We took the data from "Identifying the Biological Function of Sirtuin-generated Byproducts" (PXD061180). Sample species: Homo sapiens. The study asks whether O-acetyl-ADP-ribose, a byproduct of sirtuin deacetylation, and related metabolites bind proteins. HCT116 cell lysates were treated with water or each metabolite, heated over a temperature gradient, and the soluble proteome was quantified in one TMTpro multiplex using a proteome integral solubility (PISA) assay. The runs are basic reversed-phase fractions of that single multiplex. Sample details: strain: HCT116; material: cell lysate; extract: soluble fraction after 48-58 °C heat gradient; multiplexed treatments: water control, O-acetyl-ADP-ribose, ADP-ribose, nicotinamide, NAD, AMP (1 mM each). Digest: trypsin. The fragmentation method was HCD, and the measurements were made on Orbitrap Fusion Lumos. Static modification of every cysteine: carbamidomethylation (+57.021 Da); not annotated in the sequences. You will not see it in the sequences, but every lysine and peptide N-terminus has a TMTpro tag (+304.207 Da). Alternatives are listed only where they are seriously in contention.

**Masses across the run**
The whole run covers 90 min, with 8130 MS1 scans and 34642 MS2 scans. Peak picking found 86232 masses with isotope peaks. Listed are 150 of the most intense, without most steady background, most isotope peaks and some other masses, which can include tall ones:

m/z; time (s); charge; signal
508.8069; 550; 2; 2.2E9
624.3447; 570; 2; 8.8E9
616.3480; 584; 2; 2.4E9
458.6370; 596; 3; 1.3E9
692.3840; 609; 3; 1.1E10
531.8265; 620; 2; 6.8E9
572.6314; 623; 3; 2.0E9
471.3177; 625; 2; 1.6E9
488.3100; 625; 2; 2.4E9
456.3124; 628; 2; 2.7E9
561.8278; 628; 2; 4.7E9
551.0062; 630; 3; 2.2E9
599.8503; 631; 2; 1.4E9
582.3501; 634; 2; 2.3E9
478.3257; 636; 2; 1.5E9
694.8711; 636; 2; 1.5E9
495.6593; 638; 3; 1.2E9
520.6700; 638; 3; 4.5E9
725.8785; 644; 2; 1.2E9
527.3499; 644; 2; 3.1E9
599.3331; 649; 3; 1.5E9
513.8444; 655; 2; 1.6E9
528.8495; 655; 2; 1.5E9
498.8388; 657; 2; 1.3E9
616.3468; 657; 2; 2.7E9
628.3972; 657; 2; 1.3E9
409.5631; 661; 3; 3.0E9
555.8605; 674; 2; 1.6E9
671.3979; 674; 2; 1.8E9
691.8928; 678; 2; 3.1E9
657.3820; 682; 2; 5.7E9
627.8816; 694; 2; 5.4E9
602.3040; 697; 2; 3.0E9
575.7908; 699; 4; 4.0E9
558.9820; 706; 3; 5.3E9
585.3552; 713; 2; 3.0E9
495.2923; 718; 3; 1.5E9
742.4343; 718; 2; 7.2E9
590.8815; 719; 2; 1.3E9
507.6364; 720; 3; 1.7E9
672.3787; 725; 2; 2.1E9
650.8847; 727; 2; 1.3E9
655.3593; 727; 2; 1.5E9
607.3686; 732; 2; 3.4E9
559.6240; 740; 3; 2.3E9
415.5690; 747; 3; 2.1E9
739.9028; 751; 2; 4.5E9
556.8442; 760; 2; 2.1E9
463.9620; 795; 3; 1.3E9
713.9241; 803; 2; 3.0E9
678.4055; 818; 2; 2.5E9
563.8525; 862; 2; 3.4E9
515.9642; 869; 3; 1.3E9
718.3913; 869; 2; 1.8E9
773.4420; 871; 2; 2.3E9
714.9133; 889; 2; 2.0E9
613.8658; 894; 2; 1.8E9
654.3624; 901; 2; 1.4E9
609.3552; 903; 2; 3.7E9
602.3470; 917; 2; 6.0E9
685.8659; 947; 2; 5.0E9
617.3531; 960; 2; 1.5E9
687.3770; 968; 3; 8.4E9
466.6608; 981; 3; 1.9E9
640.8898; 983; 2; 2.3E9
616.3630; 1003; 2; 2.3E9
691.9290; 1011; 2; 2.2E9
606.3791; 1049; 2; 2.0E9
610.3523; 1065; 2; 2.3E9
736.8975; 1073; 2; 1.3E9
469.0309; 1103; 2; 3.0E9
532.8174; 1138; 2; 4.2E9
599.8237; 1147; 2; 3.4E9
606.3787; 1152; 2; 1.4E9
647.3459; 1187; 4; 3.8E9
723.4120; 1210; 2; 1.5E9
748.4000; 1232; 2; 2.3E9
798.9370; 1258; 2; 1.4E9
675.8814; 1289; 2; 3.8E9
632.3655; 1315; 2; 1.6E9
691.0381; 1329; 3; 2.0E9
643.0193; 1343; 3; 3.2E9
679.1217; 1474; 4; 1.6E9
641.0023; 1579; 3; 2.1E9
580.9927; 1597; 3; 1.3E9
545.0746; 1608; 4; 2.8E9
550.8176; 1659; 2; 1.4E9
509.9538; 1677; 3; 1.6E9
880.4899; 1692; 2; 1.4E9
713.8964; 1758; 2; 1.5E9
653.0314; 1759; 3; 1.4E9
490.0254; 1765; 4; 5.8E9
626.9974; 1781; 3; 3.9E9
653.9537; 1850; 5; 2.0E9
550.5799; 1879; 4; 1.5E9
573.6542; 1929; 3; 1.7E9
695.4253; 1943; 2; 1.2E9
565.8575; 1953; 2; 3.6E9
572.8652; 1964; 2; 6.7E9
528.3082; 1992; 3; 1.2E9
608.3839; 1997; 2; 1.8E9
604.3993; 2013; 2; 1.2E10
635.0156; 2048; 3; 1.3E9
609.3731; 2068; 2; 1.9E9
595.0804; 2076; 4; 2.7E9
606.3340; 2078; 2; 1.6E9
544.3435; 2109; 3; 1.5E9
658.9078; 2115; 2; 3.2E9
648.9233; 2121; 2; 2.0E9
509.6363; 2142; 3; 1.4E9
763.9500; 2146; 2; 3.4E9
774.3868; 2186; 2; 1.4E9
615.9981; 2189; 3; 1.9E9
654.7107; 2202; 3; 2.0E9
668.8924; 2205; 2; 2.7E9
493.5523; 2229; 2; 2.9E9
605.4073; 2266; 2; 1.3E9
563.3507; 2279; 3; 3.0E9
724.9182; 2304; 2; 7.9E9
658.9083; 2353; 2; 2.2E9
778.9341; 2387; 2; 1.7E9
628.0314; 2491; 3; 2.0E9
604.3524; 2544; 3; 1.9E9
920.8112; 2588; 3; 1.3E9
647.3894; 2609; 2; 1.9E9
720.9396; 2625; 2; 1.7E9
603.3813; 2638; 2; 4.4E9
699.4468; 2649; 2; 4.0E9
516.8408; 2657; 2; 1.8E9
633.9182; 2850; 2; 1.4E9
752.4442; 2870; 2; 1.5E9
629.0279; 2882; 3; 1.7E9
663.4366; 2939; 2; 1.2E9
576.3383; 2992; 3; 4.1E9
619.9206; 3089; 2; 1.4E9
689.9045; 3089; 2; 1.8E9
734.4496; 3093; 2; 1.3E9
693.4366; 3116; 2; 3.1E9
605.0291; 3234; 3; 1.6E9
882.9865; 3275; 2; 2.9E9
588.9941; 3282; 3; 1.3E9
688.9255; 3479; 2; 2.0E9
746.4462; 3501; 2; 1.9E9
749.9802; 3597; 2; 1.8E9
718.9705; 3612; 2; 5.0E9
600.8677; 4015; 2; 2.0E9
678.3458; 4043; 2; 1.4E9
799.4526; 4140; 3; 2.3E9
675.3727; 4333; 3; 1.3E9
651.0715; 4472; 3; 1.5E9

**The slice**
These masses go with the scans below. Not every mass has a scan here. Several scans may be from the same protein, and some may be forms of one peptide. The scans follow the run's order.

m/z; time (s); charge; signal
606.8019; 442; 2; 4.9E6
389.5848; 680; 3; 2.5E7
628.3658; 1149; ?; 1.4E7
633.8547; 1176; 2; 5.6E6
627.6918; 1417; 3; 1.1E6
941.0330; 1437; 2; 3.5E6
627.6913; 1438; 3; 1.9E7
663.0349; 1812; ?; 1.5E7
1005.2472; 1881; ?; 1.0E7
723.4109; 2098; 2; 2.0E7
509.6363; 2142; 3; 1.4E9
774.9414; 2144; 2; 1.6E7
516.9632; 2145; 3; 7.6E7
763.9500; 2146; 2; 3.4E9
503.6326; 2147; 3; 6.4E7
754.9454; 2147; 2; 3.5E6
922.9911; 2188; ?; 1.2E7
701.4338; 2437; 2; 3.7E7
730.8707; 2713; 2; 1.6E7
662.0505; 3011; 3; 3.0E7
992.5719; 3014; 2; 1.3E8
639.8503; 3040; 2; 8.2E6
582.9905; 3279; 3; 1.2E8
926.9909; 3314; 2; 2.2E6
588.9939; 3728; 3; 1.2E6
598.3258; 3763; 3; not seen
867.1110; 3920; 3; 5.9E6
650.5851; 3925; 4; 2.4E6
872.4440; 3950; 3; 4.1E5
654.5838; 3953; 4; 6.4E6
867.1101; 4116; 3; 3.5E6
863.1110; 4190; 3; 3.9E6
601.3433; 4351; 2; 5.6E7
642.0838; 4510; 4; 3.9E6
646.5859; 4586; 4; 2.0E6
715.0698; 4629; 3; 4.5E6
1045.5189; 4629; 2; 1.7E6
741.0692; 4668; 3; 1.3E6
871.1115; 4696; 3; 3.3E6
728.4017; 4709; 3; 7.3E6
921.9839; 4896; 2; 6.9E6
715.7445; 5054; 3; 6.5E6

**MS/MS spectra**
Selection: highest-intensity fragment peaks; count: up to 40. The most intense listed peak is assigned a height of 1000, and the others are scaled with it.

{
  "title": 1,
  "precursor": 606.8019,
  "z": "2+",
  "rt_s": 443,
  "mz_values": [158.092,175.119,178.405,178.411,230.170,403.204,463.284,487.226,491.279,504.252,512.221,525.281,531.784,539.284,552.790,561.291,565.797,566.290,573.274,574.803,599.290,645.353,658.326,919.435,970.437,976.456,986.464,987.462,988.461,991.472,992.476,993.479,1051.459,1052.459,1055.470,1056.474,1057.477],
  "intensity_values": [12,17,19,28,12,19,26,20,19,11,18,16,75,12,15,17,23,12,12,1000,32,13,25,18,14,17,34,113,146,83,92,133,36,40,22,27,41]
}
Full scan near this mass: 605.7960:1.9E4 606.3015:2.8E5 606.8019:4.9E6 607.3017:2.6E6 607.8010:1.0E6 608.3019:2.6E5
Putative IDs: {"GEM[Oxidation]ATGNGR": "high, 90%"}
Source protein: Prefoldin subunit 3 (VBP1, P61758)
Peak assignments:
precursor-CH4SO++ 574.803
a(2) 463.284
y(7)-CH4SO 658.326
y(5)-NH3 487.226
y(4) 403.204
b(2) 491.279
y(1) 175.119
b(4)-CH4SO 645.353
y(1)-NH3 158.092
y(5) 504.252

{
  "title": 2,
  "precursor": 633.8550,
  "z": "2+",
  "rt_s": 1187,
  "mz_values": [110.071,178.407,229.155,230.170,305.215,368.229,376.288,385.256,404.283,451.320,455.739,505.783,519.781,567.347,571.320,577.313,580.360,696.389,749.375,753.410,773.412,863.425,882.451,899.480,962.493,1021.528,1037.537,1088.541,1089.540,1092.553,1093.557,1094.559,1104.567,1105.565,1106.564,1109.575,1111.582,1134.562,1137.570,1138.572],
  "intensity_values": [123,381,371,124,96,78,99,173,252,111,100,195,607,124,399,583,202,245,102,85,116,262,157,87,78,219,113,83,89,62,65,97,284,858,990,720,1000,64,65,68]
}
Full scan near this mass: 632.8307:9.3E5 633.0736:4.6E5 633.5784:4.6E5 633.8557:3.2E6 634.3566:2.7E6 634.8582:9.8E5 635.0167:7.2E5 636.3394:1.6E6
Putative IDs: {"VYEGERPL": "very high, 99%"}
Source protein: Endoplasmic reticulum chaperone BiP (HSPA5, P11021)
Peak assignments:
b(6)++ 519.781
y(5) 571.320
y(2) 229.155
y(7) 863.425
b(1) 404.283
b(3) 696.389
b(6)-NH3 1021.528
y(3) 385.256
b(5) 882.451
b(2) 567.347
a(1) 376.288
intact tag 305.215
b(4) 753.410
y(3)-NH3 368.229

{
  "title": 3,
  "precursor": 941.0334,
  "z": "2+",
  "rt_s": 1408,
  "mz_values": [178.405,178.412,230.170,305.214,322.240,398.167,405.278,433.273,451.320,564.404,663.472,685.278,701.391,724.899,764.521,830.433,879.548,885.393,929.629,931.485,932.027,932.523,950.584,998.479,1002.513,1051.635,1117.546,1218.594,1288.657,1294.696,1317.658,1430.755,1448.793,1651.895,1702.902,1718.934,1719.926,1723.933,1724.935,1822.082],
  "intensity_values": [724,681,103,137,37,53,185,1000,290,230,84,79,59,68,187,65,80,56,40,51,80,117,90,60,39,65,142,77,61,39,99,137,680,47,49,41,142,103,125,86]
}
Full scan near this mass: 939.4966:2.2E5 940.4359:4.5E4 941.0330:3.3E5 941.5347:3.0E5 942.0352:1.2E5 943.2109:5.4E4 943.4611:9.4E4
Putative IDs: {"QPGNETADTVLK": "very high, 99%"}
Source protein: Prefoldin subunit 3 (VBP1, P61758)
Peak assignments:
b(1) 433.273
y(11) 1448.793
y(1) 451.320
y(2) 564.404
y(4) 764.521
a(1) 405.278
b(8) 1117.546
intact tag 305.214
b(11) 1430.755
precursor-NH3++ 932.523
b(10) 1317.658
y(6) 950.584
y(3) 663.472
precursor-H2O++ 932.027
y(5) 879.548
b(9) 1218.594
y(11)++ 724.899
b(5) 830.433
y(7) 1051.635
b(4) 701.391
internal-PGNE 398.167
b(6) 931.485
b(7) 1002.513

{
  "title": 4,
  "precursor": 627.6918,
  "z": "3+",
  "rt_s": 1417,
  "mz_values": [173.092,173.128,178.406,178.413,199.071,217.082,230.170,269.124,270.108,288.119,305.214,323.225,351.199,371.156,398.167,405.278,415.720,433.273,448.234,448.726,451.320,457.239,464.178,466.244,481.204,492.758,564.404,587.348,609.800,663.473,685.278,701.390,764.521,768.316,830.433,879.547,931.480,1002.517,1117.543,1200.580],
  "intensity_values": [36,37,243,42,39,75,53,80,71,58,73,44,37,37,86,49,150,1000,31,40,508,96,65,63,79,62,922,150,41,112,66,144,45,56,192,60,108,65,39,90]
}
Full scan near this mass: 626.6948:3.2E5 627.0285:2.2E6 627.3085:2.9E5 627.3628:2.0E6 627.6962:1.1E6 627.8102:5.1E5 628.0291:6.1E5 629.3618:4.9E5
The same neutral mass as scan 3, in a different charge state and at about the same time. Shared peaks include scan 3's b(6), b(7), b(8), y(1), y(2), y(3), y(4) and y(5).
Putative IDs: {"QPGNETADTVLK": "very high, 99%"}
Source protein: Prefoldin subunit 3 (VBP1, P61758)
Peak assignments:
b(1) 433.273
y(2) 564.404
y(1) 451.320
b(5) 830.433
b(3) 587.348
b(4) 701.390
y(3) 663.473
b(6) 931.480
b(9)-H2O 1200.580
internal-PGNE 398.167
internal-PGN 269.124
internal-DT 217.082
intact tag 305.214
internal-TAD-H2O 270.108
b(7) 1002.517
y(5) 879.547
internal-TAD 288.119
a(1) 405.278
y(4) 764.521
b(8) 1117.543
internal-DT-H2O 199.071
internal-TA 173.092

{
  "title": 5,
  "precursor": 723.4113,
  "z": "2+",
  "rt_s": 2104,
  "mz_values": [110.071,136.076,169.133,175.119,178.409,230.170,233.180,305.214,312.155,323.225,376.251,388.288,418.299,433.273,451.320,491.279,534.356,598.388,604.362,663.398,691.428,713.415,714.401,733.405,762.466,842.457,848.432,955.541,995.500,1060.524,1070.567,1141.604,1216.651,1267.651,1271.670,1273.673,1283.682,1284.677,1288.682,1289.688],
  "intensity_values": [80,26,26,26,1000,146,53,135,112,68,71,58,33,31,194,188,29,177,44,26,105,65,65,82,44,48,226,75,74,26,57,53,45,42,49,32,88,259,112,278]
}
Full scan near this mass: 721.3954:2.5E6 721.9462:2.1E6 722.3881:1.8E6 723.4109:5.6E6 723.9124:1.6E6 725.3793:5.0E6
Putative IDs: {"ADIEDFK": "very high, 99%"}
Source protein: Endoplasmic reticulum chaperone BiP (HSPA5, P11021)
Peak assignments:
b(5) 848.432
y(1) 451.320
b(2) 491.279
y(2) 598.388
intact tag 305.214
b(4) 733.405
y(5) 955.541
b(6) 995.500
b(1) 376.251
y(3) 713.415
precursor-H2O++ 714.401
y(6) 1070.567
y(4) 842.457
b(3) 604.362

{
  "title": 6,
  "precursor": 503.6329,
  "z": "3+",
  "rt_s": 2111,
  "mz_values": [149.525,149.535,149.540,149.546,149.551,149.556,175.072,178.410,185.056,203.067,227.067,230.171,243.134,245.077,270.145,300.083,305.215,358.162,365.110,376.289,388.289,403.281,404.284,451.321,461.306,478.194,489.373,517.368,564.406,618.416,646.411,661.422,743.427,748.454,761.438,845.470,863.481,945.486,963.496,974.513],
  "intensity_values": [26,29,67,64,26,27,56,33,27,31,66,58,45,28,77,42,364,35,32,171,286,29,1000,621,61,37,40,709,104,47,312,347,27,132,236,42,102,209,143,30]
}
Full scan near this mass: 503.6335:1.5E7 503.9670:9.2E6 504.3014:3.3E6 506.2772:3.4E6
Putative IDs: {"VLEDSD[Dehydrated]LK": "high, 85%", "VLEDS[Dehydrated]DLK": "very low, 5%"}
Source protein: Endoplasmic reticulum chaperone BiP (HSPA5, P11021)
Peak assignments (best match):
b(1) 404.284
b(2) 517.368
y(1) 451.321
intact tag 305.215
y(3) 661.422
b(3) 646.411
b(4) 761.438
b(6) 945.486
a(1) 376.289
y(4) 748.454
y(2) 564.406
y(5) 863.481
internal-ED-H2O 227.067
internal-DS-CO 175.072
a(3) 618.416
internal-LE 243.134
y(5)-H2O 845.470
internal-DSD[Dehydrated] 300.083
a(2) 489.373
internal-LED 358.162
internal-DS 203.067
y(6)-H2O 974.513
internal-ED 245.077
b(4)-H2O 743.427
internal-SD[Dehydrated] 185.056

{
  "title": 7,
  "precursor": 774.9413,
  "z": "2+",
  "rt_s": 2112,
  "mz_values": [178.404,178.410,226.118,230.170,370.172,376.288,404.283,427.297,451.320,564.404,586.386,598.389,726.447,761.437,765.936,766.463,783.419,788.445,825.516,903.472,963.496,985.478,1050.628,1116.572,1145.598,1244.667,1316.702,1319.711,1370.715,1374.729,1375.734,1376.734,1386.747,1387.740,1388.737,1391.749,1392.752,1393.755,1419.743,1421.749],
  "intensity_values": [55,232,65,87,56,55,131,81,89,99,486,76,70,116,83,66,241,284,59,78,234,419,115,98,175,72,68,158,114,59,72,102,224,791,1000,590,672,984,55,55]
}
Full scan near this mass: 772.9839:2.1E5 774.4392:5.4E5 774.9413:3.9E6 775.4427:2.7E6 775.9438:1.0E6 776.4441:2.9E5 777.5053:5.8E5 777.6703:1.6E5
Compared with scan 6, this peptide measures about 39.99 Da heavier. Shared peaks include that scan's b(1), b(4), y(1) and y(2). Shifted by that mass: that scan's b(6) to 985.478, y(4) to 788.445, y(5) to 903.472.
Putative IDs: {"VLEDSDLK with a sodium ion in place of a proton (+21.982 Da) (unlocalised)": "high, 90%"}
Source protein: Endoplasmic reticulum chaperone BiP (HSPA5, P11021)
Peak assignments:
b(6) 985.478
y(4) 788.445
y(7) 1145.598
b(1) 404.283
b(4) 761.437
y(2) 564.404
y(1) 451.320
precursor-H2O++ 765.936
y(5) 903.472
a(1) 376.288

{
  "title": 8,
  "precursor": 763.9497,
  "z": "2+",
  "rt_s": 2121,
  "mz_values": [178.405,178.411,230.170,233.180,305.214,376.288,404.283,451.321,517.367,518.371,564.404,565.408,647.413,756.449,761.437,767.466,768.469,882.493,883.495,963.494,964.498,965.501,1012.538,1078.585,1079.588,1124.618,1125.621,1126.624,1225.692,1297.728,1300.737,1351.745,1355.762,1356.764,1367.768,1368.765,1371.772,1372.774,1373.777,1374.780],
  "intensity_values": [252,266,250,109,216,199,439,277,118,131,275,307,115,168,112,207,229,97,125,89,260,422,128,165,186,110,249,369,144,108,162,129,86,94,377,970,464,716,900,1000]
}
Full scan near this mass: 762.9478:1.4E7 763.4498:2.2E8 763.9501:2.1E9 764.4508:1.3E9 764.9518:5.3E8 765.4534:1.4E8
Relative to scan 6, the neutral mass is about 18.01 Da heavier. The peaks in common include that scan's b(1), b(2), b(4), y(1) and y(2). Moved by the same mass: scan 6's b(6) to 963.494.
Putative IDs: {"VLEDSDLK": "high, 90%"}
Source protein: Endoplasmic reticulum chaperone BiP (HSPA5, P11021)
Peak assignments:
b(1) 404.283
y(1) 451.321
y(2) 564.404
intact tag 305.214
a(1) 376.288
b(2) 517.367
b(4) 761.437
b(6) 963.494

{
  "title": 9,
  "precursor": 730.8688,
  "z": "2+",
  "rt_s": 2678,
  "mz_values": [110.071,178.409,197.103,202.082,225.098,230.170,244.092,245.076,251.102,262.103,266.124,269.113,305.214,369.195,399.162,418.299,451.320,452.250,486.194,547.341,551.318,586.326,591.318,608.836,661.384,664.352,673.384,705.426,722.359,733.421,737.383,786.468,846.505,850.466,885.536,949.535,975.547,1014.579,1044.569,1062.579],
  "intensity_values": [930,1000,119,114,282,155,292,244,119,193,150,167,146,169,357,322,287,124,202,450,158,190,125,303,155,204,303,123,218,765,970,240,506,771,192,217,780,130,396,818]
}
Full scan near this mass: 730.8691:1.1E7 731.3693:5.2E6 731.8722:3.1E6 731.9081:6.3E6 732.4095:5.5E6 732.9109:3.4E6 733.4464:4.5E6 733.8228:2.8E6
Putative IDs: {"IEWLESHQD": "very high, 99%"}
Source protein: Endoplasmic reticulum chaperone BiP (HSPA5, P11021)
Peak assignments:
imm. H 110.071
b(6) 1062.579
b(5) 975.547
b(3) 733.421
b(4) 846.505
b(2) 547.341
b(6)-H2O 1044.569
y(3) 399.162
b(1) 418.299
y(2)-H2O 244.092
internal-SH 225.098
y(2)-NH3 245.076
precursor-NH3++ 722.359
b(8)++ 664.352
y(4) 486.194
y(2) 262.103
internal-HQ 266.124
intact tag 305.214
b(7)-H2O++ 591.318
a(3) 705.426
internal-SH-CO 197.103

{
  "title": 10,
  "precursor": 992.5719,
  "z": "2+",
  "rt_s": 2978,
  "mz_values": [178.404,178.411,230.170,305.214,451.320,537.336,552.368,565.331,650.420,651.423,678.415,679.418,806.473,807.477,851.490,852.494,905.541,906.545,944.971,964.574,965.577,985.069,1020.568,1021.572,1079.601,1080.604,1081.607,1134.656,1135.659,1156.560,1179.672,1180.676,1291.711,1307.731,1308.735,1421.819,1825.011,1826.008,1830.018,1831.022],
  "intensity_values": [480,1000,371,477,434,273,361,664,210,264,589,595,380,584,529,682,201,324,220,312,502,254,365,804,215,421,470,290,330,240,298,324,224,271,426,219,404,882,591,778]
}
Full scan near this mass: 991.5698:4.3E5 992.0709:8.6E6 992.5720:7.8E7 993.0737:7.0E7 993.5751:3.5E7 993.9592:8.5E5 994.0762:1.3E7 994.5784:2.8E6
Putative IDs: {"PYIQVDIGGGQTK": "very high, 99%"}
Source protein: Endoplasmic reticulum chaperone BiP (HSPA5, P11021)
Peak assignments:
b(2) 565.331
b(3) 678.415
y(6) 851.490
intact tag 305.214
y(1) 451.320
b(4) 806.473
b(6) 1020.568
y(2) 552.368
y(7) 964.574
a(2) 537.336
y(8) 1079.601
a(3) 650.420
b(5) 905.541

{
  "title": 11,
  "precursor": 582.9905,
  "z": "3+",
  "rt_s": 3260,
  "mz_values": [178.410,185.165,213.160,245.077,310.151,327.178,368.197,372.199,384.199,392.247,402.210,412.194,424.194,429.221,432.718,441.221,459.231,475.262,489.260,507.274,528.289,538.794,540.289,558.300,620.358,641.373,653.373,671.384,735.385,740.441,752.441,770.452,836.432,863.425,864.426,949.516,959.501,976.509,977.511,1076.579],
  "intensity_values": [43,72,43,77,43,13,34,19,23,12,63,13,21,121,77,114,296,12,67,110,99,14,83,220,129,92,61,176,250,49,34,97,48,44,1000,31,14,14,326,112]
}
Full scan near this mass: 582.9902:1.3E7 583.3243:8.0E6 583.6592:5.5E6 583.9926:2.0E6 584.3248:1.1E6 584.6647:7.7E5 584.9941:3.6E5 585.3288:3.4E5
Putative IDs: {"SDIDEIVLVGGST[Dehydrated]R": "low, 50%", "SDIDEIVLVGGS[Dehydrated]TR": "very low, 35%"}
Source protein: Endoplasmic reticulum chaperone BiP (HSPA5, P11021)
Peak assignments (best match):
b(5) 864.426
b(6) 977.511
y(5) 459.231
b(4) 735.385
y(6) 558.300
y(7) 671.384
b(3) 620.358
y(5)-H2O 441.221
b(7) 1076.579
b(2) 507.274
y(8) 770.452
y(6)-H2O 540.289
internal-DE 245.077
internal-IV-CO 185.165
b(2)-H2O 489.260
y(4) 402.210
y(7)-H2O 653.373
a(5) 836.432
internal-IV 213.160
y(8)-H2O 752.441
a(6) 949.516
y(4)-H2O 384.199
b(6)-H2O 959.501
y(3)-H2O 327.178
b(1) 392.247

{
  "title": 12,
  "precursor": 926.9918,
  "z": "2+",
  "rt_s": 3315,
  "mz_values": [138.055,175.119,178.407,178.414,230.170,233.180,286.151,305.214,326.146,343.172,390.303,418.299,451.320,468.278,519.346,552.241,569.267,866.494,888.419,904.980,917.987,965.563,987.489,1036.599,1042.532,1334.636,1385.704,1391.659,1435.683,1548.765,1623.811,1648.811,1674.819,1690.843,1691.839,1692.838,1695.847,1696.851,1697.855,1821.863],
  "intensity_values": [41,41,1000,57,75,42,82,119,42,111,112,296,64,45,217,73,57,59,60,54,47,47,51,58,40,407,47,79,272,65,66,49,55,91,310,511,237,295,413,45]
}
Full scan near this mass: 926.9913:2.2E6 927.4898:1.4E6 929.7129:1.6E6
Putative IDs: {"ITPSYVAFTPEGE[Dehydrated]R": "high, 90%"}
Source protein: Endoplasmic reticulum chaperone BiP (HSPA5, P11021)
Peak assignments:
y(12) 1334.636
b(1) 418.299
y(13) 1435.683
b(2) 519.346
intact tag 305.214
a(1) 390.303
y(3) 343.172
y(2) 286.151
y(5)-NH3 552.241
y(8) 888.419
b(5) 866.494
b(7) 1036.599
y(5) 569.267
y(9) 987.489
precursor-H2O++ 917.987
b(6) 965.563
y(3)-NH3 326.146
y(1) 175.119

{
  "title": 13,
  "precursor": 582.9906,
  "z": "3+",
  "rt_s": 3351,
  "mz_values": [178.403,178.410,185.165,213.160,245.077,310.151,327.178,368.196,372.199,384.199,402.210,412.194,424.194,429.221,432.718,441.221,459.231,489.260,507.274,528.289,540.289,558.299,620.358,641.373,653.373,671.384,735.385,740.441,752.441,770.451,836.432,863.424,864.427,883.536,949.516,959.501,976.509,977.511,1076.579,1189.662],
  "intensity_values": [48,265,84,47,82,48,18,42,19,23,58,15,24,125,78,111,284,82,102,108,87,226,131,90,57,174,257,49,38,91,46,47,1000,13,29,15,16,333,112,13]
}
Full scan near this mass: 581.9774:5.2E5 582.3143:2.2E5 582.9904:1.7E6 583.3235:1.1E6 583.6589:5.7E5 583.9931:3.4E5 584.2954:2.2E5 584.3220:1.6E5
Putative IDs: {"SDIDEIVLVGGST[Dehydrated]R": "low, 50%", "SDIDEIVLVGGS[Dehydrated]TR": "very low, 35%"}
Source protein: Endoplasmic reticulum chaperone BiP (HSPA5, P11021)
Peak assignments (best match):
b(5) 864.427
b(6) 977.511
y(5) 459.231
b(4) 735.385
y(6) 558.299
y(7) 671.384
b(3) 620.358
b(7) 1076.579
y(5)-H2O 441.221
b(2) 507.274
y(8) 770.451
y(6)-H2O 540.289
internal-IV-CO 185.165
internal-DE 245.077
b(2)-H2O 489.260
y(4) 402.210
y(7)-H2O 653.373
internal-IV 213.160
a(5) 836.432
y(8)-H2O 752.441
a(6) 949.516
y(4)-H2O 384.199
y(3)-H2O 327.178
b(6)-H2O 959.501
b(8) 1189.662
y(9) 883.536

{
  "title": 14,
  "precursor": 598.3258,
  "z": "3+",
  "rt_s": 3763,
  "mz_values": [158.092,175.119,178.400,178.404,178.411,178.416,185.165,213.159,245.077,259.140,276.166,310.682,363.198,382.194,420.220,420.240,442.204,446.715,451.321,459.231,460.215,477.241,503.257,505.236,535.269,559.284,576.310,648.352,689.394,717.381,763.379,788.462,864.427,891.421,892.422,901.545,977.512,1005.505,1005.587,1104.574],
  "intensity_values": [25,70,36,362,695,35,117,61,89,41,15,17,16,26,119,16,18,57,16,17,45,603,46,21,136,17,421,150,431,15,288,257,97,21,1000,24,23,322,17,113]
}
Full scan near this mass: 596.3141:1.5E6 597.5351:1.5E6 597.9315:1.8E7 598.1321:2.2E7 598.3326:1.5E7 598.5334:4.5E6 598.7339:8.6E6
Putative IDs: {"S[Formyl]DIDEIVLVGGSTR": "high, 90%"}
Source protein: Endoplasmic reticulum chaperone BiP (HSPA5, P11021)
Peak assignments:
b(5) 892.422
y(5) 477.241
y(7) 689.394
y(6) 576.310
b(6) 1005.505
b(4) 763.379
y(8) 788.462
b(3) 648.352
b(2) 535.269
y(4) 420.220
internal-IV-CO 185.165
b(7) 1104.574
a(5) 864.427
internal-DE 245.077
y(1) 175.119
internal-IV 213.159
y(5)-NH3 460.215
y(2)-NH3 259.140
y(1)-NH3 158.092
y(9) 901.545
a(6) 977.512
y(5)-H2O 459.231
y(6)-NH3 559.284
b(1) 420.240
y(3) 363.198
y(2) 276.166

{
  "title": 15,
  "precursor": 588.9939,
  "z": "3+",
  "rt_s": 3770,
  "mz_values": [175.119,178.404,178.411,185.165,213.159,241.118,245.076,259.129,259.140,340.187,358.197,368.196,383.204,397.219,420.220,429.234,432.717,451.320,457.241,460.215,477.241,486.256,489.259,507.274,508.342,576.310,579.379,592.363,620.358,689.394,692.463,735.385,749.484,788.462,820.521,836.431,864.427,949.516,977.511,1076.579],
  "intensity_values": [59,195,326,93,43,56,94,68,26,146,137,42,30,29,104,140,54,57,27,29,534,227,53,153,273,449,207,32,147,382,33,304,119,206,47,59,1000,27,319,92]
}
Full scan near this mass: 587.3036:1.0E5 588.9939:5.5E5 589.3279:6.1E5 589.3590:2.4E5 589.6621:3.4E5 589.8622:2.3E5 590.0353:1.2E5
Compared with scan 14, the neutral mass is about 28.00 Da lighter. Shared peaks include scan 14's y(1), y(4), y(5), y(6), y(7) and y(8). Shifted by that mass: scan 14's b(2) to 507.274, b(3) to 620.358, b(4) to 735.385, b(5) to 864.427, b(6) to 977.511.
Putative IDs: {"SDIDEIVLVGGSTR": "very high, 99%"}
Source protein: Endoplasmic reticulum chaperone BiP (HSPA5, P11021)
Peak assignments:
b(5) 864.427
y(5) 477.241
y(6) 576.310
y(7) 689.394
b(6) 977.511
b(4) 735.385
y(8) 788.462
b(2) 507.274
b(3) 620.358
y(4) 420.220
internal-DE 245.076
internal-IV-CO 185.165
b(7) 1076.579
a(5) 836.431
y(1) 175.119
b(2)-H2O 489.259
internal-IV 213.159
a(3) 592.363
y(5)-NH3 460.215
a(6) 949.516
y(2)-NH3 259.140

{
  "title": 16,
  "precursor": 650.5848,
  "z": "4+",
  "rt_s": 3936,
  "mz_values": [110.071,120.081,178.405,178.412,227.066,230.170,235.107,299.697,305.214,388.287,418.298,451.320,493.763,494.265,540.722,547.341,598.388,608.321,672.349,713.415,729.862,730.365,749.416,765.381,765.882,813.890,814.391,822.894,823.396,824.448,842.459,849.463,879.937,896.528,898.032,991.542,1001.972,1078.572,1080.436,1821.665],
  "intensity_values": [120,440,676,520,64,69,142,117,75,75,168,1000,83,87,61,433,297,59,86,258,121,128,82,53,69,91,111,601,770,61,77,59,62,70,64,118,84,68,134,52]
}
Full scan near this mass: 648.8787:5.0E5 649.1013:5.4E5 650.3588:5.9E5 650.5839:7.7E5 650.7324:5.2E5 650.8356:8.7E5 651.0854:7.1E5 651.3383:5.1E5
Compared with scan 5, the neutral mass is about 1153.50 Da heavier. Recurring here: scan 5's y(1), y(2), y(3) and y(4).
Putative IDs: {"IEW[Oxidation]LESHQDADIEDFK": "high, 90%"}
Source protein: Endoplasmic reticulum chaperone BiP (HSPA5, P11021)
Peak assignments:
y(1) 451.320
b(11)++ isotope 823.396
b(11)++ 822.894
imm. F 120.081
b(2) 547.341
y(2) 598.388
y(3) 713.415
b(1) 418.298
b(9)++ isotope 730.365
b(9)++ 729.862
imm. H 110.071
b(5) 991.542
y(2)++ 299.697
b(11)-H2O++ isotope 814.391
b(11)-H2O++ 813.890
b(8)++ 672.349
b(3) 749.416
y(4) 842.459
intact tag 305.214
b(10)++ isotope 765.882
b(6) 1078.572
y(4)-H2O 824.448
b(7)++ 608.321
b(10)++ 765.381

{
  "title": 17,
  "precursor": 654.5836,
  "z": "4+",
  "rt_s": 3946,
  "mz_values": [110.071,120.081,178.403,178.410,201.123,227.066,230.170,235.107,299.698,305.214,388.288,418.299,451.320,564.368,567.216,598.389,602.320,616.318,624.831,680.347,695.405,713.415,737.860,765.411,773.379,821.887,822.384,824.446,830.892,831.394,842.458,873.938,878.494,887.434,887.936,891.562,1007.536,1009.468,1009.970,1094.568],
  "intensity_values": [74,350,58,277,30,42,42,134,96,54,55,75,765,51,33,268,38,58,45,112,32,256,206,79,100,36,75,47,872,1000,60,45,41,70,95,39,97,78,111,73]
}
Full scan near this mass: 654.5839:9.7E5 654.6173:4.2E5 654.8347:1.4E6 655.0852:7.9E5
Compared with scan 16, the neutral mass is about 16.00 Da heavier. Recurring here: that scan's b(1), y(1), y(2), y(2)++, y(3) and y(4). Moved by the same mass, divided by the ion's charge: that scan's b(3) to 765.411, b(5) to 1007.536, b(6) to 1094.568, b(7)++ to 616.318, b(8)++ to 680.347.
Putative IDs: {"IEW[Dioxidation]LESHQDADIEDFK": "high, 90%"}
Source protein: Endoplasmic reticulum chaperone BiP (HSPA5, P11021)
Peak assignments:
b(11)++ isotope 831.394
b(11)++ 830.892
y(1) 451.320
imm. F 120.081
y(2) 598.389
y(3) 713.415
b(9)++ 737.860
b(8)++ 680.347
b(14)++ isotope 1009.970
b(10)++ 773.379
b(5) 1007.536
y(2)++ 299.698
b(12)++ isotope 887.936
b(3) 765.411
b(14)++ 1009.468
b(11)-NH3++ 822.384
b(1) 418.299
imm. H 110.071
b(6) 1094.568
b(12)++ 887.434
y(4) 842.458
b(7)++ 616.318
intact tag 305.214
y(4)-H2O 824.446
b(4) 878.494
b(11)-H2O++ 821.887
y(3)-H2O 695.405

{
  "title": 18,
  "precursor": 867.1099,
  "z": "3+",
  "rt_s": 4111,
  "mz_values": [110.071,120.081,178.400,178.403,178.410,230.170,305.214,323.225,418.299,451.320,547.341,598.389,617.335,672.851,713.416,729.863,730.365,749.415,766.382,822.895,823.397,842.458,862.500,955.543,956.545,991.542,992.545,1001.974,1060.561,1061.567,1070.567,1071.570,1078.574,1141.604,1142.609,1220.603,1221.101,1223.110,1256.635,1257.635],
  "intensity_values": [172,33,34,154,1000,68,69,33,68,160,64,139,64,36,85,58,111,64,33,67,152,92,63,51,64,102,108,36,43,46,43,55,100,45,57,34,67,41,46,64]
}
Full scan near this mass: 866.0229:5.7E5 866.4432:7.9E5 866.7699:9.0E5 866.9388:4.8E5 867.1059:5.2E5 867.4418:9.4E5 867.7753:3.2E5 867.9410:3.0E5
The same neutral mass as scan 16, at another charge, but 3 min later. The peaks in common include that scan's b(5), b(6), b(9)++, b(11)++, y(1), y(2), y(3) and y(4).
Putative IDs: {"IEW[Oxidation]LESHQDADIEDFK": "high, 90%"}
Source protein: Endoplasmic reticulum chaperone BiP (HSPA5, P11021)
Peak assignments:
imm. H 110.071
y(1) 451.320
y(2) 598.389
b(5) isotope 992.545
b(5) 991.542
b(6) 1078.574
y(4) 842.458
y(3) 713.416
intact tag 305.214
b(1) 418.299
b(11)++ 822.895
y(8) isotope 1257.635
b(2) 547.341
b(3) 749.415
b(4) 862.500
b(9)++ 729.863
y(7) isotope 1142.609
y(6) isotope 1071.570
y(5) 955.543
b(6)-H2O isotope 1061.567
y(8) 1256.635
y(7) 1141.604
y(6) 1070.567
b(6)-H2O 1060.561
imm. F 120.081

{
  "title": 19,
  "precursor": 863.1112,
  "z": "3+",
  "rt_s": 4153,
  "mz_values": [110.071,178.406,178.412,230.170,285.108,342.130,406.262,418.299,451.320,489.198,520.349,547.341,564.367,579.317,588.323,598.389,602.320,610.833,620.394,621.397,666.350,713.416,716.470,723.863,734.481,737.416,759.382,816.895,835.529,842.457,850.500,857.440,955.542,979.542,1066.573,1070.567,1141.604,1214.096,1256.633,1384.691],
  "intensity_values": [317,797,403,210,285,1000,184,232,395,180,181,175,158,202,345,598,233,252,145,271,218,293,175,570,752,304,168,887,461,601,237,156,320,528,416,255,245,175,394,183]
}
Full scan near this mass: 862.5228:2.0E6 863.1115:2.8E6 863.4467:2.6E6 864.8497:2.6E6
Compared with scan 18, this peptide measures about 12.00 Da lighter. Recurring here: scan 18's y(1), y(2), y(3), y(4), y(5), y(6), y(7) and y(8). Moved by the same mass, divided by the ion's charge: scan 18's b(3) to 737.416, b(4) to 850.500, b(5) to 979.542, b(6) to 1066.573, b(9)++ to 723.863.
Putative IDs: {"IEW[Trp->Kynurenin]LESHQDADIEDFK": "high, 90%"}
Source protein: Endoplasmic reticulum chaperone BiP (HSPA5, P11021)
Peak assignments:
b(11)++ 816.895
y(4) 842.457
y(2) 598.389
b(9)++ 723.863
b(5) 979.542
b(6) 1066.573
y(1) 451.320
y(8) 1256.633
y(5) 955.542
imm. H 110.071
b(3) 737.416
y(3) 713.416
y(6) 1070.567
y(7) 1141.604
b(4) 850.500
b(7)++ 602.320
b(1) 418.299
b(8)++ 666.350
y(9) 1384.691
b(2) 547.341
b(10)++ 759.382
precursor-NH3+++ 857.440

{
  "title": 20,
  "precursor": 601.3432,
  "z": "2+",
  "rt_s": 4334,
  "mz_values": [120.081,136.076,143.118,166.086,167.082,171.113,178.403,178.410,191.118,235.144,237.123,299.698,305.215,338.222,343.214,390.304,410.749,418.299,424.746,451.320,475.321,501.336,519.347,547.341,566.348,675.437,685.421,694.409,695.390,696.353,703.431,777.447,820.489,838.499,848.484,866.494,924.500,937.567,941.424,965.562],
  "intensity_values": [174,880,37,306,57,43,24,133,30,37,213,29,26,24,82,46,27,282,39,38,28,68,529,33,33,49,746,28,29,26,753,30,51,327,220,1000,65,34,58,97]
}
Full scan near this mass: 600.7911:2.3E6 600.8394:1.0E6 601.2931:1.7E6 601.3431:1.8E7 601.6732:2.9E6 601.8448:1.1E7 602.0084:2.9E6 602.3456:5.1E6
Relative to scan 12, the neutral mass is about 651.30 Da lighter. Recurring here: scan 12's b(1), b(2), b(5) and b(6). Moved by the same mass: that scan's y(8) to 237.123 (y(2) here).
Putative IDs: {"ITPSYVAF": "very high, 99%"}
Source protein: Endoplasmic reticulum chaperone BiP (HSPA5, P11021)
Peak assignments:
b(5) 866.494
imm. Y 136.076
b(4) 703.431
b(4)-H2O 685.421
b(2) 519.347
a(5) 838.499
y(1) 166.086
b(1) 418.299
b(5)-H2O 848.484
y(2) 237.123
imm. F 120.081
b(6) 965.562
b(2)-H2O 501.336
a(4) 675.437
a(1) 390.304
internal-VA 171.113
internal-VA-CO 143.118
a(6) 937.567
intact tag 305.215

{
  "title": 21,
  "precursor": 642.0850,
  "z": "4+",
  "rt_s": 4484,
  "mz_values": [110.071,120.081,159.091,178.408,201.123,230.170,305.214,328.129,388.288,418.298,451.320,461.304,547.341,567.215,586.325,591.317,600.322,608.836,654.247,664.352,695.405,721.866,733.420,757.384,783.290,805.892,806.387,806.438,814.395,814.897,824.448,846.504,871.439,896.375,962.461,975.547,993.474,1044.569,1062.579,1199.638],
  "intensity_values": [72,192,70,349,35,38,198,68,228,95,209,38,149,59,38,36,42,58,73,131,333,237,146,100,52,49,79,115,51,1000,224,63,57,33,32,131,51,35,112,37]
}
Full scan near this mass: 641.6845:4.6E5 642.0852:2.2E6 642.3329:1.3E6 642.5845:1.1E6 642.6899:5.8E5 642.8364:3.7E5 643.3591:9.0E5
Relative to scan 19, the neutral mass is about 22.00 Da lighter. Shared peaks include that scan's b(1), b(2) and y(1).
Putative IDs: {"IEWLESHQDADIED[Dehydrated]FK": "moderate, 80%", "something unlisted": "very low, 20%"}
Source protein: Endoplasmic reticulum chaperone BiP (HSPA5, P11021), if the peptide is right
Peak assignments:
b(11)++ 814.897
y(3) 695.405
b(9)++ 721.866
y(4) 824.448
y(1) 451.320
intact tag 305.214
imm. F 120.081
b(2) 547.341
b(3) 733.420
b(8)++ 664.352
b(5) 975.547
y(4)-H2O 806.438
b(6) 1062.579
b(10)++ 757.384
b(1) 418.298
b(11)-NH3++ 806.387
imm. H 110.071
imm. W 159.091
b(4) 846.504
b(12)++ 871.439
b(11)-H2O++ 805.892
b(7)++ 600.322
b(7) 1199.638
b(7)-H2O++ 591.317
b(6)-H2O 1044.569

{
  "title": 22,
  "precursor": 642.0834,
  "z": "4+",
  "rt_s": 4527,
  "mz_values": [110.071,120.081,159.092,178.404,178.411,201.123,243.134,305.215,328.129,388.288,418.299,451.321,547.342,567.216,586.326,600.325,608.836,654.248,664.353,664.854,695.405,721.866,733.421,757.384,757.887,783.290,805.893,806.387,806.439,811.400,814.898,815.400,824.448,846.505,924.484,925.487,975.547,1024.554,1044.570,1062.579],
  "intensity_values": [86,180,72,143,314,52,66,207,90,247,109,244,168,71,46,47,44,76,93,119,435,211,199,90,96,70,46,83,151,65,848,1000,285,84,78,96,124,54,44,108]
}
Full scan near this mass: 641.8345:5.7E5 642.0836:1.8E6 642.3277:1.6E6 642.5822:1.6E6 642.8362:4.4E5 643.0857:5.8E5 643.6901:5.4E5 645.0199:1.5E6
Against scan 19, the neutral mass is about 22.01 Da lighter. The peaks in common include that scan's b(1), b(2) and y(1).
Putative IDs: {"IEWLESHQDADIED[Dehydrated]FK": "high, 85%", "something unlisted": "very low, 15%"}
Source protein: Endoplasmic reticulum chaperone BiP (HSPA5, P11021)
Peak assignments:
b(11)++ isotope 815.400
b(11)++ 814.898
y(3) 695.405
y(4) 824.448
y(1) 451.321
b(9)++ 721.866
intact tag 305.215
b(3) 733.421
imm. F 120.081
b(2) 547.342
y(4)-H2O 806.439
b(5) 975.547
b(8)++ isotope 664.854
b(1) 418.299
b(6) 1062.579
b(10)++ isotope 757.887
b(8)++ 664.353
b(10)++ 757.384
imm. H 110.071
b(4) 846.505
b(11)-NH3++ 806.387
imm. W 159.092
internal-LE 243.134
b(7)++ 600.325
b(11)-H2O++ 805.893
b(6)-H2O 1044.570

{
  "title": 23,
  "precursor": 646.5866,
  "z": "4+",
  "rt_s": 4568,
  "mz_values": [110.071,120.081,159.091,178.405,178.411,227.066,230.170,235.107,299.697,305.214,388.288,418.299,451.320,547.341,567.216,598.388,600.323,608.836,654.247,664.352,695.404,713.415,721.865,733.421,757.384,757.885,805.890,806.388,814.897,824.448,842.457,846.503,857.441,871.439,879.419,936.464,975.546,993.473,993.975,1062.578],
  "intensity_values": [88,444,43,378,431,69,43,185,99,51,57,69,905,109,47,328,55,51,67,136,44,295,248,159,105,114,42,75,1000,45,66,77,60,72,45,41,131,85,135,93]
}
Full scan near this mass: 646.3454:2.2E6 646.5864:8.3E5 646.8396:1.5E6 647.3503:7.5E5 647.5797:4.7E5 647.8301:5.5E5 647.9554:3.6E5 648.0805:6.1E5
Relative to scan 19, this peptide measures about 3.99 Da lighter. Recurring here: scan 19's b(1), b(2), y(1), y(2), y(3) and y(4). Moved by the same mass, divided by the ion's charge: scan 19's b(3) to 733.421, b(4) to 846.503, b(5) to 975.546, b(6) to 1062.578, b(7)++ to 600.323.
Putative IDs: {"IEWLESHQDADIEDFK": "very high, 99%"}
Source protein: Endoplasmic reticulum chaperone BiP (HSPA5, P11021)
Peak assignments:
b(11)++ 814.897
y(1) 451.320
imm. F 120.081
y(2) 598.388
y(3) 713.415
b(9)++ 721.865
b(3) 733.421
b(8)++ 664.352
b(14)++ isotope 993.975
b(5) 975.546
b(10)++ isotope 757.885
b(2) 547.341
b(10)++ 757.384
y(2)++ 299.697
b(6) 1062.578
imm. H 110.071
b(14)++ 993.473
b(4) 846.503
b(11)-NH3++ 806.388
b(12)++ 871.439
b(1) 418.299
y(4) 842.457
b(7)++ 600.323
intact tag 305.214
y(4)-H2O 824.448
y(3)-H2O 695.404
imm. W 159.091
b(11)-H2O++ 805.890

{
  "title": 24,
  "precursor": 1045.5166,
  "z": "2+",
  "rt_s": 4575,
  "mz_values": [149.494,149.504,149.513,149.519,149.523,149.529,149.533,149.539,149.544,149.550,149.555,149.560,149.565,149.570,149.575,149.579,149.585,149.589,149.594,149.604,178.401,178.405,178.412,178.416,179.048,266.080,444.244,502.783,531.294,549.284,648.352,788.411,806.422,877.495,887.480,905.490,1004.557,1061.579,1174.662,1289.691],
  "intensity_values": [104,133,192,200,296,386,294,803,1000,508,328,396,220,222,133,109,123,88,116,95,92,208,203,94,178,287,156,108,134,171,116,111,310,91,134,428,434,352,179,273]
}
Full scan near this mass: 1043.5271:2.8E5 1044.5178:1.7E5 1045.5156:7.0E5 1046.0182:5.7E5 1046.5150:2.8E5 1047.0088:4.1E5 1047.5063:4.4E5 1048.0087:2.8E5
Putative IDs: {"EDVGTVVGIDLGTTYSC": "very high, 99%"}
Source protein: Endoplasmic reticulum chaperone BiP (HSPA5, P11021)
Peak assignments:
b(7) 1004.557
b(6) 905.490
b(8) 1061.579
b(5) 806.422
y(2) 266.080
b(10) 1289.691
b(9) 1174.662
y(1) 179.048
b(2) 549.284
b(6)-H2O 887.480
b(3) 648.352
b(5)-H2O 788.411
a(6) 877.495

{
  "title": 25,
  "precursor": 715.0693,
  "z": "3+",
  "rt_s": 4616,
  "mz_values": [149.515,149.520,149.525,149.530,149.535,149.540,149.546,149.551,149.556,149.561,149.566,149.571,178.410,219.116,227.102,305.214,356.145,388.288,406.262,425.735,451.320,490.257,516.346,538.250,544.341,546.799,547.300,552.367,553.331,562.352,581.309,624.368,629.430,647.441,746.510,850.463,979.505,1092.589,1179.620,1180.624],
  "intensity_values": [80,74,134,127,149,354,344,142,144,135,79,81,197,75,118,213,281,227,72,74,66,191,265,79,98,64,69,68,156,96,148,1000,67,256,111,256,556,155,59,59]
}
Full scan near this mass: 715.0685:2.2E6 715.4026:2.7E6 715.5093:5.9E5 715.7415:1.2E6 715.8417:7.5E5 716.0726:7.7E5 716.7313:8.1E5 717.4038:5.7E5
Putative IDs: {"TFAPEEISAM[Oxidation]VLT[Dehydrated]K": "low, 60%", "something unlisted": "low, 40%"}
Source protein: Endoplasmic reticulum chaperone BiP (HSPA5, P11021), if the peptide is right
Peak assignments:
b(3) 624.368
b(6) 979.505
internal-PEE 356.145
y(2)-H2O 516.346
y(3) 647.441
b(5) 850.463
intact tag 305.214
b(2) 553.331
b(7) 1092.589
internal-PE 227.102
y(4) 746.510
b(1) 406.262
y(3)-H2O 629.430
y(1) 451.320
b(8) 1179.620
b(8) isotope 1180.624

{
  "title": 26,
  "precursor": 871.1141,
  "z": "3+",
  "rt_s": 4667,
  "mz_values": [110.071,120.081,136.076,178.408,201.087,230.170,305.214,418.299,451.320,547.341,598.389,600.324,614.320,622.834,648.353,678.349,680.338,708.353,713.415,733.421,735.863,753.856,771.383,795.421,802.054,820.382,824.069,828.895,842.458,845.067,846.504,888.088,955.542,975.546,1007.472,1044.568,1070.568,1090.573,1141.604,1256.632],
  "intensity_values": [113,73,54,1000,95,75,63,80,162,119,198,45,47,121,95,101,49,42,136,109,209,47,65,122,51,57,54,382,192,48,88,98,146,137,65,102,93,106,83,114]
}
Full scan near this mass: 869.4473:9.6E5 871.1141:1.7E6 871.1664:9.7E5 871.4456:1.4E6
Relative to scan 23, the neutral mass is about 28.00 Da heavier. Recurring here: scan 23's b(2), b(3), b(4), b(5), y(1), y(2), y(3) and y(4). Shifted by that mass, divided by the ion's charge: that scan's b(6) to 1090.573, b(7)++ to 614.320, b(8)++ to 678.349, b(9)++ to 735.863, b(10)++ to 771.383.
Putative IDs: {"IEWLES[Formyl]HQDADIEDFK": "high, 90%"}
Source protein: Endoplasmic reticulum chaperone BiP (HSPA5, P11021)
Peak assignments:
b(11)++ 828.895
b(9)++ 735.863
y(2) 598.389
y(4) 842.458
y(1) 451.320
y(5) 955.542
b(5) 975.546
y(3) 713.415
b(2) 547.341
y(8) 1256.632
imm. H 110.071
b(3) 733.421
b(6) 1090.573
b(8)++ 678.349
y(6) 1070.568
b(4) 846.504
y(7) 1141.604
b(1) 418.299
imm. F 120.081
b(10)++ 771.383
b(14)++ 1007.472
intact tag 305.214
b(11)-NH3++ 820.382
b(7)++ 614.320

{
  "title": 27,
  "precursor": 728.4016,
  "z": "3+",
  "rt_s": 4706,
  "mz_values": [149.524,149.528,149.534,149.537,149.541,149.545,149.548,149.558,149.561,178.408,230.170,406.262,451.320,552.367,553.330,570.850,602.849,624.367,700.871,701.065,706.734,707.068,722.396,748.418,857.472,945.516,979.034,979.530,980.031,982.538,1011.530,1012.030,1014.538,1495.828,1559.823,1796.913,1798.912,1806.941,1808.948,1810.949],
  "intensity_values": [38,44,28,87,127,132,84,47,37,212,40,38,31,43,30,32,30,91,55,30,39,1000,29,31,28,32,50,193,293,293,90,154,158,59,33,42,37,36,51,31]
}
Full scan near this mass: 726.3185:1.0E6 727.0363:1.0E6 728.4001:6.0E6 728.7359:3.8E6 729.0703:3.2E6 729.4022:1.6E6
Putative IDs: {"TFAPEEISAM[Oxidation]VLTK, carrying a sodium ion in place of a proton (+21.982 Da) at an undetermined site": "low, 40%", "something unlisted": "low, 60%"}
Source protein: Endoplasmic reticulum chaperone BiP (HSPA5, P11021), if the peptide is right
Peak assignments:
precursor-CH4SO+++ 707.068
b(3) 624.367
y(11)-CH4SO 1495.828
y(2) 552.367
b(1) 406.262
y(11) 1559.823
y(1) 451.320
b(2) 553.330
precursor-H2O+++ 722.396

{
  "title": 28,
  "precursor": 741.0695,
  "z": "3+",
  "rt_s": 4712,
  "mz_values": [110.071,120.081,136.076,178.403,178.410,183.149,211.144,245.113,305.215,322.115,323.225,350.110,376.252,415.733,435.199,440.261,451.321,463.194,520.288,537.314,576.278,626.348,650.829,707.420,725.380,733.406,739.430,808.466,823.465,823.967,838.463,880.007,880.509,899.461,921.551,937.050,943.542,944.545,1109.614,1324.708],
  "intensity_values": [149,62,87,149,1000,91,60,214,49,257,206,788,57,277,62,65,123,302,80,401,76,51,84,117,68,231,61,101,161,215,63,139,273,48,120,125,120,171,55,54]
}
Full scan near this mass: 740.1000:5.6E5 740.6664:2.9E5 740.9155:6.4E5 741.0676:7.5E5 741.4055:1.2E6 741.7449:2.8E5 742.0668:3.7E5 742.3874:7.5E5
Putative IDs: {"DN[Ammonia-loss]HLLGTFDLTGIPPAPR": "very low, 30%", "something unlisted": "moderate, 70%"}
Source protein: Endoplasmic reticulum chaperone BiP (HSPA5, P11021), if the peptide is right
Peak assignments:
y(5) 537.314
imm. H 110.071
y(9) 921.551
y(7) 707.420
y(8) 808.466
b(9)++ 650.829
y(5)-NH3 520.288
y(4) 440.261
imm. F 120.081
intact tag 305.215

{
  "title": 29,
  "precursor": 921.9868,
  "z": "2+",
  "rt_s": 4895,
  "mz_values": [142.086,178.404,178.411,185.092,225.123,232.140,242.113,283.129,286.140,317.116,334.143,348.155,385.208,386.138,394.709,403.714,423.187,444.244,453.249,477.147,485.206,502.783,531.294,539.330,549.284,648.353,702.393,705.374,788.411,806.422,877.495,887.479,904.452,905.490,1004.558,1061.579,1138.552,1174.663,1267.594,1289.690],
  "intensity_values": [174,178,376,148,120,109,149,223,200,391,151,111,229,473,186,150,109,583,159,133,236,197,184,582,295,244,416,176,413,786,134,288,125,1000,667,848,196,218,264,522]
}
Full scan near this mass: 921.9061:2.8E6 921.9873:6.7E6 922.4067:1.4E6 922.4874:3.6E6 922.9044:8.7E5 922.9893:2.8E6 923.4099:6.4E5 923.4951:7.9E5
Compared with scan 24, this peptide measures about 247.06 Da lighter. Shared peaks include scan 24's b(2), b(3), b(5), b(6), b(7), b(8), b(9) and b(10).
Putative IDs: {"EDVGTVVGIDLGTTY": "very high, 99%"}
Source protein: Endoplasmic reticulum chaperone BiP (HSPA5, P11021)
Peak assignments:
b(6) 905.490
b(8) 1061.579
b(5) 806.422
b(7) 1004.558
b(10) 1289.690
b(5)-H2O 788.411
b(2) 549.284
b(6)-H2O 887.479
b(3) 648.353
internal-VGID 385.208
y(2) 283.129
b(9) 1174.663
internal-GID 286.140
b(4) 705.374
a(6) 877.495
y(4)-H2O 423.187

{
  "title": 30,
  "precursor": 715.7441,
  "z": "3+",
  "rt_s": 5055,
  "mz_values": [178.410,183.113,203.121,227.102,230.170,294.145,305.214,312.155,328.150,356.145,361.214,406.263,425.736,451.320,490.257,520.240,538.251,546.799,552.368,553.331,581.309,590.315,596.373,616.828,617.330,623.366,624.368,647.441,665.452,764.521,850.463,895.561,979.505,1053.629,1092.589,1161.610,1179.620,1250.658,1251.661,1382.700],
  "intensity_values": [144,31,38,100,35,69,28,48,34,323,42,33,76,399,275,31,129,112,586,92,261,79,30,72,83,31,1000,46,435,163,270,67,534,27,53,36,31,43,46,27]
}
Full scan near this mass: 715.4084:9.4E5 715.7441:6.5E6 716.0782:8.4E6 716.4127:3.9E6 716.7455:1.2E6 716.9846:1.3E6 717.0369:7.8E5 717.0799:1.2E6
Putative IDs: {"TFAPEEISAMVLTK": "very high, 99%"}
Source protein: Endoplasmic reticulum chaperone BiP (HSPA5, P11021)
Peak assignments:
b(3) 624.368
y(2) 552.368
b(6) 979.505
y(3) 665.452
y(1) 451.320
internal-PEE 356.145
b(5) 850.463
y(4) 764.521
internal-PE 227.102
b(2) 553.331
y(5) 895.561
b(7) 1092.589
y(3)-H2O 647.441
b(9) isotope 1251.661
b(9) 1250.658
b(8)-H2O 1161.610
b(1) 406.263
b(8) 1179.620
a(3) 596.373
intact tag 305.214
y(7) 1053.629

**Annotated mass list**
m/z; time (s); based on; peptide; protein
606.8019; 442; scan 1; GEM[Oxidation]ATGNGR; VBP1
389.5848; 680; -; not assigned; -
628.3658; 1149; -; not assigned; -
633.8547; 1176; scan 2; VYEGERPL; HSPA5
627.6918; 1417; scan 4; QPGNETADTVLK; VBP1
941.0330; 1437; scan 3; QPGNETADTVLK; VBP1
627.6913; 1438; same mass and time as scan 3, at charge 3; QPGNETADTVLK; VBP1
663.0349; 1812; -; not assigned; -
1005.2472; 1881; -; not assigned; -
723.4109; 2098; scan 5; ADIEDFK; HSPA5
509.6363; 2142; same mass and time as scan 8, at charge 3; VLEDSDLK; HSPA5
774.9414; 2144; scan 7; VLEDSDLK with a sodium ion in place of a proton (+21.982 Da); the site is not settled; HSPA5
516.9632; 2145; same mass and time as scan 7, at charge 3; VLEDSDLK + a sodium ion in place of a proton (+21.982 Da) (site open); HSPA5
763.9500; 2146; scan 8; VLEDSDLK; HSPA5
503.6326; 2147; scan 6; VLEDSD[Dehydrated]LK (site uncertain); HSPA5
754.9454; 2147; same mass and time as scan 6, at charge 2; VLEDSD[Dehydrated]LK (site uncertain); HSPA5
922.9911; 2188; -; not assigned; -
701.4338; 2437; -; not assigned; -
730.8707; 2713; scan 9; IEWLESHQD; HSPA5
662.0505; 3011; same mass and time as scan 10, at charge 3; PYIQVDIGGGQTK; HSPA5
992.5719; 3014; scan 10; PYIQVDIGGGQTK; HSPA5
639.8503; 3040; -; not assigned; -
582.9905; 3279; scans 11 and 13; SDIDEIVLVGGST[Dehydrated]R (site uncertain); HSPA5
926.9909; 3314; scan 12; ITPSYVAFTPEGE[Dehydrated]R; HSPA5
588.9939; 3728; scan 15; SDIDEIVLVGGSTR; HSPA5
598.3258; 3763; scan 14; S[Formyl]DIDEIVLVGGSTR; HSPA5
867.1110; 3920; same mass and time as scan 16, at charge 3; IEW[Oxidation]LESHQDADIEDFK; HSPA5
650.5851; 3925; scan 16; IEW[Oxidation]LESHQDADIEDFK; HSPA5
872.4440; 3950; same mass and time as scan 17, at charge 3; IEW[Dioxidation]LESHQDADIEDFK; HSPA5
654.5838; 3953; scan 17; IEW[Dioxidation]LESHQDADIEDFK; HSPA5
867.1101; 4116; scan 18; IEW[Oxidation]LESHQDADIEDFK; HSPA5
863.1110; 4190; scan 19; IEW[Trp->Kynurenin]LESHQDADIEDFK; HSPA5
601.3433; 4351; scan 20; ITPSYVAF; HSPA5
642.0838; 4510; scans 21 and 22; IEWLESHQDADIED[Dehydrated]FK; HSPA5
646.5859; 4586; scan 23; IEWLESHQDADIEDFK; HSPA5
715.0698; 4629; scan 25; TFAPEEISAM[Oxidation]VLT[Dehydrated]K (uncertain); HSPA5, if the peptide is right
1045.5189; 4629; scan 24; EDVGTVVGIDLGTTYSC; HSPA5
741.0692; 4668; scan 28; DN[Ammonia-loss]HLLGTFDLTGIPPAPR (only a guess); HSPA5, if the peptide is right
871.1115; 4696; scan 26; IEWLES[Formyl]HQDADIEDFK; HSPA5
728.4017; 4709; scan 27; TFAPEEISAM[Oxidation]VLTK with a sodium ion in place of a proton (+21.982 Da); the site is not settled (only a guess); HSPA5, if the peptide is right
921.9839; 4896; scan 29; EDVGTVVGIDLGTTY; HSPA5
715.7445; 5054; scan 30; TFAPEEISAMVLTK; HSPA5

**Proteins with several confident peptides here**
- Scans 1, 3 and 4: 2 peptides of Prefoldin subunit 3 (VBP1, P61758). These scans cover residues 11-19 and 40-51 of its 197 residues.
- Scans 2, 5, 6, 7, 8, 9, 10, 11, 12, 13, 14, 15, 16, 17, 18, 19, 20, 22, 23, 24, 26, 29 and 30: 12 peptides of Endoplasmic reticulum chaperone BiP (HSPA5, P11021). These scans cover residues 25-41, 61-74, 126-152, 345-352, 354-367, 465-472 and 602-617 of its 654 residues. Scans 21, 25, 27 and 28 may belong here too.